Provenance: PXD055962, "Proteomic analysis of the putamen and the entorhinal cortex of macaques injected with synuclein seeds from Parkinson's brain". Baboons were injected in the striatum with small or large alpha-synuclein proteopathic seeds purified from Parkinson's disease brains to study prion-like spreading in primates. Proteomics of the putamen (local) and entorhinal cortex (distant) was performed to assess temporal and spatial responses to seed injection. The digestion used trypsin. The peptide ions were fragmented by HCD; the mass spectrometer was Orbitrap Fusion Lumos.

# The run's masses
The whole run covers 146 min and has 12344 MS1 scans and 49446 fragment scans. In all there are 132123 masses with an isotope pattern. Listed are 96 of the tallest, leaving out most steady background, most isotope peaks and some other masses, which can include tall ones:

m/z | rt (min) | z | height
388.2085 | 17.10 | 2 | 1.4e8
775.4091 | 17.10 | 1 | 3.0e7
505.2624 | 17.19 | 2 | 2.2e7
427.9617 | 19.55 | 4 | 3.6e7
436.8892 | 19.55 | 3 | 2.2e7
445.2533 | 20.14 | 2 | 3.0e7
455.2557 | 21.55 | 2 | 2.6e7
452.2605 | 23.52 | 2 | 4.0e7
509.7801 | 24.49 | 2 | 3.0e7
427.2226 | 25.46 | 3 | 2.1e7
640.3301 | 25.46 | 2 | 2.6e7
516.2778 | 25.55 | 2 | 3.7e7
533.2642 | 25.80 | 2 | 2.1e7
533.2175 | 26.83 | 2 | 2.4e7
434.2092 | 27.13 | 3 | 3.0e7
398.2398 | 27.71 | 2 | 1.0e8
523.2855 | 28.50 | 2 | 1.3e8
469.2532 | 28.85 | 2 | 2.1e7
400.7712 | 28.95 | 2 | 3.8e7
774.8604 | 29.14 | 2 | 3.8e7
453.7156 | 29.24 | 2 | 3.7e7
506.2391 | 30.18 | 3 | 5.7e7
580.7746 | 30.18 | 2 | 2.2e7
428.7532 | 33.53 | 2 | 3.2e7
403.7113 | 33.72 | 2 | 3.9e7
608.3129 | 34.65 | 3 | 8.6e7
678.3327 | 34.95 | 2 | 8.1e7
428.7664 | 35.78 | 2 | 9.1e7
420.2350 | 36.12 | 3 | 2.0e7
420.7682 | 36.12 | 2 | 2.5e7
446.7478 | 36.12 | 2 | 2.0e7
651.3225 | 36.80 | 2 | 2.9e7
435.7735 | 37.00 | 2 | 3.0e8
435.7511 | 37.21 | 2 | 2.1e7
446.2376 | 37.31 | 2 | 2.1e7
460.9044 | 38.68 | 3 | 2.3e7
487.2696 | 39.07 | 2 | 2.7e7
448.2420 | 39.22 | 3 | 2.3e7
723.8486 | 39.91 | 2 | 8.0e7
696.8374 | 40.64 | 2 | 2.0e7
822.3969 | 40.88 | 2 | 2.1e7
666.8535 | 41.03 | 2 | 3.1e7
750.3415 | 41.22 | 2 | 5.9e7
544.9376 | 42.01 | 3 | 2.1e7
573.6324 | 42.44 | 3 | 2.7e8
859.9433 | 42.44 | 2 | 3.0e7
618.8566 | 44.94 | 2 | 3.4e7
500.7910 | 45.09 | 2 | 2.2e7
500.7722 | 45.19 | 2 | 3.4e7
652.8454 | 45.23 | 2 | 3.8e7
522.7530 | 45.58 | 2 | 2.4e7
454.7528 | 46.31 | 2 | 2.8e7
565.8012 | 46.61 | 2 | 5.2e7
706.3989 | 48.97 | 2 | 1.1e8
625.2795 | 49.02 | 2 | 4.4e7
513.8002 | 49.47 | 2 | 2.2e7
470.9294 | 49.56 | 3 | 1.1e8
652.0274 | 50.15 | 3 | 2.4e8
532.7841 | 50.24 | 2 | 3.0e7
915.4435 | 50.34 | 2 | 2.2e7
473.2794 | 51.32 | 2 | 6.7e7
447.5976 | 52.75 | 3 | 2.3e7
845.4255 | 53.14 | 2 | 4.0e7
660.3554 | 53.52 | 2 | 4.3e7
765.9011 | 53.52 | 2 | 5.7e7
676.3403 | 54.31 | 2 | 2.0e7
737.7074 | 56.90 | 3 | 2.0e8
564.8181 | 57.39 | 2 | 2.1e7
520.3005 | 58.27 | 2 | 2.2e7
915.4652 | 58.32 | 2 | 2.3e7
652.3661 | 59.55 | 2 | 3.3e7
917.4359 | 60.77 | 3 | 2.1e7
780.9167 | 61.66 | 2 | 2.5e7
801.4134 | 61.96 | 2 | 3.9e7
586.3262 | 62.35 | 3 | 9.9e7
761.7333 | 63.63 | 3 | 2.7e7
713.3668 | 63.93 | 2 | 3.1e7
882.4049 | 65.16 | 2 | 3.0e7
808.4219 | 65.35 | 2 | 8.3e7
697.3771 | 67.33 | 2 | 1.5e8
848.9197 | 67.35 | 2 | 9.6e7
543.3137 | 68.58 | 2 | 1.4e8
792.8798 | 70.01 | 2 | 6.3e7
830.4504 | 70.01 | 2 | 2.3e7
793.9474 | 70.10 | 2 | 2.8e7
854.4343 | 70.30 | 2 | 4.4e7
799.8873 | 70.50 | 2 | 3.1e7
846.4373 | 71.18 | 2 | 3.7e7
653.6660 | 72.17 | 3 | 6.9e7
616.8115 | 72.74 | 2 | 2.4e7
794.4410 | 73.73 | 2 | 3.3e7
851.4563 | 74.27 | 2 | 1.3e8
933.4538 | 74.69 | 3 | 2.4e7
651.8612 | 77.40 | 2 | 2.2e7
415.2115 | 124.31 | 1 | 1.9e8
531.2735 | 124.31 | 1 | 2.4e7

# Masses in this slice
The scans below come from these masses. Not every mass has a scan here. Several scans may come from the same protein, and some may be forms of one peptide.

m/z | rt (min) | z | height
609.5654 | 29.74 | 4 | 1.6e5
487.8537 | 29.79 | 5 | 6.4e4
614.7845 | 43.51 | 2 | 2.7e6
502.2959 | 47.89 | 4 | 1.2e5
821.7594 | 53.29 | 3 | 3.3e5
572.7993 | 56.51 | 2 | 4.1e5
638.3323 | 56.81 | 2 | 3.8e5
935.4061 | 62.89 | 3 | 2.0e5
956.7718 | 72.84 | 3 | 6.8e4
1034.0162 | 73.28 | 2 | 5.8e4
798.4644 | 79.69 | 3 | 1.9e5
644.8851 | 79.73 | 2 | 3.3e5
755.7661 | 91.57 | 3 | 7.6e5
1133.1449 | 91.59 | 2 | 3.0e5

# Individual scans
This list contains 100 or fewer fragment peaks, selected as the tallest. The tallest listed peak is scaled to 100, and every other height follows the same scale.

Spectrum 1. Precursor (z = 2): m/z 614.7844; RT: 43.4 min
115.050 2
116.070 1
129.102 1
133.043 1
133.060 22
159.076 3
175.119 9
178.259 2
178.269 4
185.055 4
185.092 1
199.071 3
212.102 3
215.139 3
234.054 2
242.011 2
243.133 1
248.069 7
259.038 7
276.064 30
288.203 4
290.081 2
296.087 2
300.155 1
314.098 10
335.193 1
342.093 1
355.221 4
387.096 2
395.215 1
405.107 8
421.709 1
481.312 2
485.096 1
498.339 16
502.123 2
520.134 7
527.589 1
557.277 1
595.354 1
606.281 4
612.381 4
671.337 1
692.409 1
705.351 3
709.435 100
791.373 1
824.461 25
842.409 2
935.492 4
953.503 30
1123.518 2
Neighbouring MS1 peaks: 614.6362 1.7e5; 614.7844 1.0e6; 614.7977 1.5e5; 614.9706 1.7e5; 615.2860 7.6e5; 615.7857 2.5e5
Putative IDs:
#1 DC(+57.02)EDPNPLIR (confidence 99%)
Marked peaks:
  133.043 C(cam) immonium
  175.119 y1
  212.102 internal-PN
  248.069 a2
  276.064 b2
  288.203 y2
  290.081 internal-C(+57.02)E
  355.221 y6^2+
  387.096 b3-H2O
  405.107 b3
  481.312 y4-NH3
  498.339 y4
  502.123 b4-H2O
  520.134 b4
  595.354 y5-NH3
  612.381 y5
  692.409 y6-NH3
  709.435 y6
  824.461 y7
  935.492 y8-H2O
  953.503 y8

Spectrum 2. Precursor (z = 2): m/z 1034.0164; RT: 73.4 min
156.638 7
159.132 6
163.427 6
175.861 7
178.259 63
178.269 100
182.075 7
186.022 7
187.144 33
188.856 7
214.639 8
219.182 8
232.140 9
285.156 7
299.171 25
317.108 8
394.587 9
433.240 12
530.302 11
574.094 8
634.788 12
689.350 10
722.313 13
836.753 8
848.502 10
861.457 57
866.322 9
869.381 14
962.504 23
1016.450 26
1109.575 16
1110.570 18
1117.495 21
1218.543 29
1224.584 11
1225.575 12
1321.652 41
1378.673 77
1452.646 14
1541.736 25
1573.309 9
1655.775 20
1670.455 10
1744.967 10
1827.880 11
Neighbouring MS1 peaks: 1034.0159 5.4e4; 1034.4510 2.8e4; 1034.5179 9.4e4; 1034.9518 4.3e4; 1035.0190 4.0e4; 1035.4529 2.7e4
Putative IDs:
#1 LQGINYGPDFTPSFANLGR (confidence 99%)
Marked peaks:
  232.140 y2
  285.156 internal-GIN
  299.171 b3
  530.302 y5
  861.457 y8
  962.504 y9
  1109.575 y10
  1110.570 y10 M+1
  1321.652 y12
  1378.673 y13
  1541.736 y14
  1655.775 y15

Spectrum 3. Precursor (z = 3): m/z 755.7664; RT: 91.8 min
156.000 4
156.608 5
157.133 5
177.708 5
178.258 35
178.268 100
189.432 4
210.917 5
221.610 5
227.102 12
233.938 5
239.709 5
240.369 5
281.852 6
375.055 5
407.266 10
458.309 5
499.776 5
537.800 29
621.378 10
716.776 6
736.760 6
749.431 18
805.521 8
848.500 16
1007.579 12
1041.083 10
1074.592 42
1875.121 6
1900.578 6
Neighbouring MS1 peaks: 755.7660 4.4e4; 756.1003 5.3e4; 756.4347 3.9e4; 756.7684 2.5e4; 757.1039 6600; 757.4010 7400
Putative IDs:
#1 LAPPLVTLLSGEPEVQYVALR (confidence 90%)
Marked peaks:
  157.133 a2
  407.266 internal-PPLV
  458.309 y4
  537.800 y9^2+
  621.378 y5
  749.431 y6
  805.521 b8
  848.500 y7
  1041.083 y19^2+
  1074.592 y9

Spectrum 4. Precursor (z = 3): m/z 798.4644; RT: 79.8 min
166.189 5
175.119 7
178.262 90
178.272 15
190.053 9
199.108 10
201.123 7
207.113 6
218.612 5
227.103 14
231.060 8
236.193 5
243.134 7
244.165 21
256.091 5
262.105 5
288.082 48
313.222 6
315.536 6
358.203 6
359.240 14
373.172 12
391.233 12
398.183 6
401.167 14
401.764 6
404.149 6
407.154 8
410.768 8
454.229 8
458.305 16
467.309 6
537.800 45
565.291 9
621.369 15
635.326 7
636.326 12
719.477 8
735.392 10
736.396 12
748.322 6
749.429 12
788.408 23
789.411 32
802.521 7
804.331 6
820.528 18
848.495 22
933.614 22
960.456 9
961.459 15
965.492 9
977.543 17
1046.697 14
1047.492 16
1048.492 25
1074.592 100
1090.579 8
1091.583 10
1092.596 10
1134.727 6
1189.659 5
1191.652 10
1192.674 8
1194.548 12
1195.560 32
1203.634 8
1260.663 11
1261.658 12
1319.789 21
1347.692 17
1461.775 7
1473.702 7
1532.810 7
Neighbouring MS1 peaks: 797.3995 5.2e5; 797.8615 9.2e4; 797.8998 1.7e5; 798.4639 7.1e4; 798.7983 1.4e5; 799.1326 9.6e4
Against scan 3, this peptide measures about 128.09 Da heavier. The peaks in common include scan 3's y4, y5, y6, y7, y9 and y9^2+. Shifted by that mass: that scan's b8 to 933.614 (b9 here).
Putative IDs:
#1 KLAPPLVTLLSGEPEVQYVALR (confidence 99%)
Marked peaks:
  175.119 y1
  313.222 b3
  359.240 y3
  401.764 b8-H2O^2+
  410.768 b8^2+
  454.229 internal-PEVQ
  458.305 y4
  467.309 b9^2+
  537.800 y9^2+
  621.369 y5
  719.477 b7
  749.429 y6
  802.521 b8-H2O
  820.528 b8
  848.495 y7
  933.614 b9
  977.543 y8
  1046.697 b10
  1074.592 y9
  1203.634 y10
  1260.663 y11
  1261.658 y11 M+1
  1319.789 b13
  1347.692 y12

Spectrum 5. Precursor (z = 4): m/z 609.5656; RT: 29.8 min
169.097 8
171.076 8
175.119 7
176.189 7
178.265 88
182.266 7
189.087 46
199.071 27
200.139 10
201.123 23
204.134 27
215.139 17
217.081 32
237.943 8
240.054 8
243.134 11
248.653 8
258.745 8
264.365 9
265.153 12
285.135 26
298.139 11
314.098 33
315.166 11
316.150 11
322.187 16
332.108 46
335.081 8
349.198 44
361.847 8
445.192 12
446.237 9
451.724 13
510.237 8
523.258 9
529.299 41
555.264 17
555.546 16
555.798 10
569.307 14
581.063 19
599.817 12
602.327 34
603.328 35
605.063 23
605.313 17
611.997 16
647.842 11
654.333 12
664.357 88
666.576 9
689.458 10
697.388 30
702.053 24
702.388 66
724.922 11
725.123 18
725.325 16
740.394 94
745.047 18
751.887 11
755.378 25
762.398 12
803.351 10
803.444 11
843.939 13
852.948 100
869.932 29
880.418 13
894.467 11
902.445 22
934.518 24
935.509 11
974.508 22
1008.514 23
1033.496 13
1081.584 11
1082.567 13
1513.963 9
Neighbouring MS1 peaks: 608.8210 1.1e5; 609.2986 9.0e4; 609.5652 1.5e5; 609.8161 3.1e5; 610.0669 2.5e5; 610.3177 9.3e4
Putative IDs:
#1 DTDISAKPEGVREPDKPAPVEGK (confidence 90%)
Marked peaks:
  169.097 internal-PA
  189.087 a2
  199.071 b2-H2O
  200.139 internal-AK
  201.123 internal-IS
  204.134 y2
  217.081 b2
  265.153 y5^2+
  314.098 b3-H2O
  315.166 y3-H2O
  316.150 y3-NH3
  332.108 b3
  349.198 y7^2+
  445.192 b4
  529.299 y5
  555.546 y21^4+
  555.798 y21^4+ M+1
  605.063 precursor-H2O^4+
  605.313 precursor-NH3^4+
  664.357 y19^3+
  697.388 y7
  702.053 y20^3+
  702.388 y13-H2O^2+
  740.394 y21^3+
  843.939 y16-H2O^2+
  852.948 y16^2+
  869.932 b16^2+

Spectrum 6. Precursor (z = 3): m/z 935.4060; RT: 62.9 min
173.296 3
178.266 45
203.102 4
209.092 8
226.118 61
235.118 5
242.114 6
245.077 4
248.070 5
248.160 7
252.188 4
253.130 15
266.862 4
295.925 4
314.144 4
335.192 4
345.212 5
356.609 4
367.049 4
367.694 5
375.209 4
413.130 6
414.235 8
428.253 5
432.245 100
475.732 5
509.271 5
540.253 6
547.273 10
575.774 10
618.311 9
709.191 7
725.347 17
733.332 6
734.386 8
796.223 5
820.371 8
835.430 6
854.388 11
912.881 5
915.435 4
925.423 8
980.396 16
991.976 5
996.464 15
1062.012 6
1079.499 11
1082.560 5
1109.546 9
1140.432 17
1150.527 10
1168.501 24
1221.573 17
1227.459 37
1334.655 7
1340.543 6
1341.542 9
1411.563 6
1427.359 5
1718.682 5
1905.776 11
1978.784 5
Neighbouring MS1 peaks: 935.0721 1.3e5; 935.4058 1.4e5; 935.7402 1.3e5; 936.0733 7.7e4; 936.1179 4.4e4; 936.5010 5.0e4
Putative IDs: unknown

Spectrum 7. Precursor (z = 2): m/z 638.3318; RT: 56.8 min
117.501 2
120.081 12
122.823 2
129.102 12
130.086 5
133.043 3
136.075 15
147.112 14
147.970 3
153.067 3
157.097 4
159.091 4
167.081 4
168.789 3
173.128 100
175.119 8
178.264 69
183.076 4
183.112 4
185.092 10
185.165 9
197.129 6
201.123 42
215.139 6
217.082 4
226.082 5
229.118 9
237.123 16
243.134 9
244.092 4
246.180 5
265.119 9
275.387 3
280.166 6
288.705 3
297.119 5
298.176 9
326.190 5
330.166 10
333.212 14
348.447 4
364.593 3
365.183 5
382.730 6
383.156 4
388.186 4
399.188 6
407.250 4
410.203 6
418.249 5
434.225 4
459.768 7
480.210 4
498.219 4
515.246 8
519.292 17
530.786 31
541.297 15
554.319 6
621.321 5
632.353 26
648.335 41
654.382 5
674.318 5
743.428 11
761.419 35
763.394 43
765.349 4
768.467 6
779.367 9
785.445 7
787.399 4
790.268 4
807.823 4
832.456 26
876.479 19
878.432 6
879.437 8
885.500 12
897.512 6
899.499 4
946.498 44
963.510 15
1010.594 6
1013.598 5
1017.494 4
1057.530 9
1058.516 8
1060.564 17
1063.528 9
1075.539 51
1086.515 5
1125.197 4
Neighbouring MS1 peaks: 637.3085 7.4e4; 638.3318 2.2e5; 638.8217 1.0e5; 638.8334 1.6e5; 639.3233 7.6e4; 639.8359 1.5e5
Putative IDs:
#1 SLENAIEWSVK (confidence 99%)
Marked peaks:
  129.102 y1-H2O
  130.086 y1-NH3
  147.112 y1
  159.091 W immonium
  173.128 a2
  183.112 b2-H2O
  201.123 b2
  215.139 internal-LE-CO
  226.082 internal-EN-H2O
  243.134 internal-LE
  244.092 internal-EN
  246.180 y2
  330.166 b3
  333.212 y3
  498.219 b5-NH3
  515.246 b5
  519.292 y4
  648.335 y5
  761.419 y6
  832.456 y7
  946.498 y8
  1057.530 y9-H2O
  1058.516 y9-NH3
  1075.539 y9

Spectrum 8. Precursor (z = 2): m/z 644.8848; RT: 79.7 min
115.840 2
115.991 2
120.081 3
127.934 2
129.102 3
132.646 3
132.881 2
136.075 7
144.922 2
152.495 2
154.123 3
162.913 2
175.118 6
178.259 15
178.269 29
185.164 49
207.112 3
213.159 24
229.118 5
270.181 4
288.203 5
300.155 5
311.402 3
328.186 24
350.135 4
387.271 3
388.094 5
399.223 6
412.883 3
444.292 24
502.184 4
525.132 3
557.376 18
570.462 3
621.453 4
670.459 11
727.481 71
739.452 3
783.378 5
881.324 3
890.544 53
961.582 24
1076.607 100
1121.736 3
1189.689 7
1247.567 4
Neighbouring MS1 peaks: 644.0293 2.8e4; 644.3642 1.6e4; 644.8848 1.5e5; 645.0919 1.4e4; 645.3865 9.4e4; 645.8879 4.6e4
Putative IDs:
#1 VLDAYGLLGVLR (confidence 99%)
Marked peaks:
  136.075 Y immonium
  175.118 y1
  185.164 a2
  213.159 b2
  229.118 internal-LD
  270.181 internal-LGV
  288.203 y2
  300.155 internal-LDA
  328.186 b3
  350.135 internal-DAY
  387.271 y3
  399.223 b4
  444.292 y4
  557.376 y5
  670.459 y6
  727.481 y7
  890.544 y8
  961.582 y9
  1076.607 y10
  1189.689 y11

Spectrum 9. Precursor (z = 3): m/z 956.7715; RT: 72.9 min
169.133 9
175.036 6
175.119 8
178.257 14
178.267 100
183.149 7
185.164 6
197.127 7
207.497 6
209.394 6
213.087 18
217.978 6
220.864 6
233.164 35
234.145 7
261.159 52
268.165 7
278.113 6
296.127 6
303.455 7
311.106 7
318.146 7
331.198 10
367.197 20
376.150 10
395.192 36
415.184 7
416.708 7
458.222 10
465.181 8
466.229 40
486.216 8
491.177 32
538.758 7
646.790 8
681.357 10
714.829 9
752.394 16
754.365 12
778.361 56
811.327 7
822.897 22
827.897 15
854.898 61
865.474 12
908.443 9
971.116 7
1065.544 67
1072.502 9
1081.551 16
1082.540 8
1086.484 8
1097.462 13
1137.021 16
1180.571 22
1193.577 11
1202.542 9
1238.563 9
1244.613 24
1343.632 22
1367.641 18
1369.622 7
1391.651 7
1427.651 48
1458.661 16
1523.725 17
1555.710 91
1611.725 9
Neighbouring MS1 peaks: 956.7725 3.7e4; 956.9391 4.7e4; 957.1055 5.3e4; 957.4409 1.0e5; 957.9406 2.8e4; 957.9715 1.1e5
Putative IDs:
#1 (-17.03)-QSPVAMETASTGMAGVSSAVDHTFSTTSK (confidence 90%)
Marked peaks:
  234.145 y2
  278.113 b3-H2O
  296.127 b3
  367.197 a4
  395.192 b4
  466.229 b5
  754.365 y7-NH3
  854.898 y17-NH3^2+
  908.443 y8
  1086.484 b11
  1193.577 y11
  1367.641 y13
  1523.725 y15
Further peaks fit a co-eluting peptide: GFPGYM(+15.99)YTDLATIYER [z=2] - y1 175.119, y5 681.357, y6 752.394, y7 865.474, y9 1081.551, y10 1244.613, y11 1391.651, y13 1611.725

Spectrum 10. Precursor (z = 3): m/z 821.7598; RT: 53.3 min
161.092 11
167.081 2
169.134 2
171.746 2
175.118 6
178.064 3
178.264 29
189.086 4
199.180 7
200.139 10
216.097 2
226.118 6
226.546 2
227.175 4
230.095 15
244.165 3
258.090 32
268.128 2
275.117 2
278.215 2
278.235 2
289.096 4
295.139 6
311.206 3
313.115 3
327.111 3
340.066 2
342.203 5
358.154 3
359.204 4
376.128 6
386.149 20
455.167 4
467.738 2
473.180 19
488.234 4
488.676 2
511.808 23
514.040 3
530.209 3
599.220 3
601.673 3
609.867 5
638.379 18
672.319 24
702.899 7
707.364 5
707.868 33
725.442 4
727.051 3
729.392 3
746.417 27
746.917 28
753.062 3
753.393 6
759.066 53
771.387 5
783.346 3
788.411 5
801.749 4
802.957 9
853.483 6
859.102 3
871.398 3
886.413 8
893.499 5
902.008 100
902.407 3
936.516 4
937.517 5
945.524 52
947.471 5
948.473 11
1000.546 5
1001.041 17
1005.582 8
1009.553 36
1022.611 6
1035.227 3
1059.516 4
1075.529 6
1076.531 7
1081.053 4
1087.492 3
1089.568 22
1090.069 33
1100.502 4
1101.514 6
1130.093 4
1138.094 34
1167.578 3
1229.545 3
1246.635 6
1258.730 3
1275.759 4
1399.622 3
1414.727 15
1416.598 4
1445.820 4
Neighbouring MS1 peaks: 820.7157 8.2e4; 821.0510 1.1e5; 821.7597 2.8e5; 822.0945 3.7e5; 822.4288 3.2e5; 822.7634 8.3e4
Putative IDs:
#1 TSPC(+57.02)QSPTISEGPVPSLPIRPSR (confidence 99%)
Marked peaks:
  161.092 a2
  175.118 y1
  189.086 b2
  216.097 internal-QS
  230.095 internal-PC(+57.02)-CO
  258.090 internal-PC(+57.02)
  268.128 b3-H2O
  289.096 internal-C(+57.02)Q
  359.204 y3
  376.128 internal-C(+57.02)QS
  386.149 internal-PC(+57.02)Q
  473.180 internal-SPC(+57.02)Q
  511.808 y9^2+
  609.867 y11^2+
  638.379 y12^2+
  702.899 y13^2+
  725.442 y6
  746.417 y14^2+
  746.917 y14^2+ M+1
  759.066 y21^3+
  802.957 y15^2+
  853.483 y16^2+
  893.499 y17-NH3^2+
  902.008 y17^2+
  936.516 y18-H2O^2+
  945.524 y18^2+
  1000.546 y19-H2O^2+
  1001.041 y19-NH3^2+
  1005.582 y9-NH3
  1009.553 y19^2+
  1022.611 y9
  1081.053 y20-NH3^2+
  1089.568 y20^2+
  1090.069 y20^2+ M+1
  1138.094 y21^2+
  1258.730 y12-NH3
  1275.759 y12

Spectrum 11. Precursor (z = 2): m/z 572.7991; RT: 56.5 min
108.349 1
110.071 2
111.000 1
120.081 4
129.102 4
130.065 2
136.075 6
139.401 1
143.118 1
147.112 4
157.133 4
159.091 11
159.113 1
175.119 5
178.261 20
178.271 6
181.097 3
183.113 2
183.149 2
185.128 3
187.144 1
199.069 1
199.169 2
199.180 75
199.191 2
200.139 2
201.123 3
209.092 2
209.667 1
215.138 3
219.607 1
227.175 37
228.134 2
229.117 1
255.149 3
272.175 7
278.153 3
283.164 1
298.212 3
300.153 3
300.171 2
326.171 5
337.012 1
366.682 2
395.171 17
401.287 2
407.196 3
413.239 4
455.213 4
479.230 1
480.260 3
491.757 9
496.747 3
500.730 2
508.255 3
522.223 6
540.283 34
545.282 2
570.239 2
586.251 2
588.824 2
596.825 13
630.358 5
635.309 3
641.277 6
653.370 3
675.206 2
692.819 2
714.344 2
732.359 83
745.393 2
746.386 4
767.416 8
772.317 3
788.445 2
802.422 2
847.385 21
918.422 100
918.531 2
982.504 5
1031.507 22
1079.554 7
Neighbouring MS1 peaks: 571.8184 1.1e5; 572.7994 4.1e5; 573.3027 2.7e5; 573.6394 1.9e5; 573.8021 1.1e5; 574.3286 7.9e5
Putative IDs:
#1 ILADPLDEMK (confidence 99%)
Marked peaks:
  129.102 y1-H2O
  147.112 y1
  157.133 internal-LA-CO
  185.128 internal-LA
  199.180 a2
  201.123 internal-LD-CO
  227.175 b2
  229.117 internal-LD
  278.153 y2
  298.212 b3
  300.153 internal-LAD
  326.171 internal-DPL
  366.682 y6^2+
  407.196 y3
  413.239 b4
  455.213 internal-PLDE
  522.223 y4
  586.251 internal-PLDEM
  635.309 y5
  714.344 y6-H2O
  732.359 y6
  847.385 y7
  918.422 y8
  1031.507 y9
Further peaks fit a co-eluting peptide: EPWLLPSQHNDIIR [z=3] - y1 175.119, y3 401.287, y5 630.358, y6 767.416, y8 982.504, y9 1079.554

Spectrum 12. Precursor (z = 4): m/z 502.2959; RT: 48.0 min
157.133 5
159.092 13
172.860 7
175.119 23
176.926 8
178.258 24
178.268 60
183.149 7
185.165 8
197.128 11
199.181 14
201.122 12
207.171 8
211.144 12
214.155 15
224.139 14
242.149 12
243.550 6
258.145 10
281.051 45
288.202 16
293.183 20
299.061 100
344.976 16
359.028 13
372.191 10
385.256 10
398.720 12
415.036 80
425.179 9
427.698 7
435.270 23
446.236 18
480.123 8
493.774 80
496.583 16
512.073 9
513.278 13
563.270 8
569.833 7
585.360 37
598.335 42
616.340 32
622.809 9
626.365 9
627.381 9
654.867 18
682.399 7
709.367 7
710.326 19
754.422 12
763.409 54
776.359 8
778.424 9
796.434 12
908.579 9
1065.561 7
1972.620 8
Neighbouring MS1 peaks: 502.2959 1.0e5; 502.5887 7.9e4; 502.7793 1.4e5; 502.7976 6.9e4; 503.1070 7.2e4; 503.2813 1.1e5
Putative IDs:
#1 LRNELQTDKPIIPLVEK (confidence 90%)
Marked peaks:
  258.145 y2-H2O
  293.183 y5^2+
  513.278 b4
  585.360 y5
  626.365 b5
  654.867 b11^2+
  682.399 y12-NH3^2+
  754.422 b6
  908.579 y8

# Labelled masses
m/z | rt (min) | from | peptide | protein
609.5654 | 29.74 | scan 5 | DTDISAKPEGVREPDKPAPVEGK | RTN1
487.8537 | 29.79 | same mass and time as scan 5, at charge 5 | DTDISAKPEGVREPDKPAPVEGK | RTN1
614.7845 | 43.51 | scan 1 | DC(+57.02)EDPNPLIR | AP2B1
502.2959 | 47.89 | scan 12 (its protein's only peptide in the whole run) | LRNELQTDKPIIPLVEK | ARMT1 (rests on one peptide)
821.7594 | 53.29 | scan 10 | TSPC(+57.02)QSPTISEGPVPSLPIRPSR | SYNJ1
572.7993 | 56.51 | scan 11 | ILADPLDEMK | RTN1
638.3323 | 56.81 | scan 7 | SLENAIEWSVK | PPME1
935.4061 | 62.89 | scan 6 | not assigned | -
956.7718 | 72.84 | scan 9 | (-17.03)-QSPVAMETASTGMAGVSSAVDHTFSTTSK | RTN1
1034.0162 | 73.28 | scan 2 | LQGINYGPDFTPSFANLGR | EIF4G1
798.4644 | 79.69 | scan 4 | KLAPPLVTLLSGEPEVQYVALR | AP2B1
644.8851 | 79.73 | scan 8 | VLDAYGLLGVLR | SYNJ1
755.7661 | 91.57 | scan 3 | LAPPLVTLLSGEPEVQYVALR | AP2B1
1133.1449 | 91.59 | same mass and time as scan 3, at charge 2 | LAPPLVTLLSGEPEVQYVALR | AP2B1

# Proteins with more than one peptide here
- Scans 1, 3 and 4: 3 peptides of AP complex subunit beta (AP2B1, A0A096P3X4, Papio anubis). These scans cover residues 94-103 and 283-304 of its 951 residues.
- Scans 5, 9 and 11: 3 peptides of Reticulon (RTN1, A0A096NVF6, Papio anubis). These scans cover residues 70-98, 181-190 and 226-248 of its 776 residues.
- Scans 8 and 10: 2 peptides of Synaptojanin-1 (SYNJ1, A0A2I3MT38, Papio anubis). These scans cover residues 134-145 and 1126-1148 of its 1389 residues.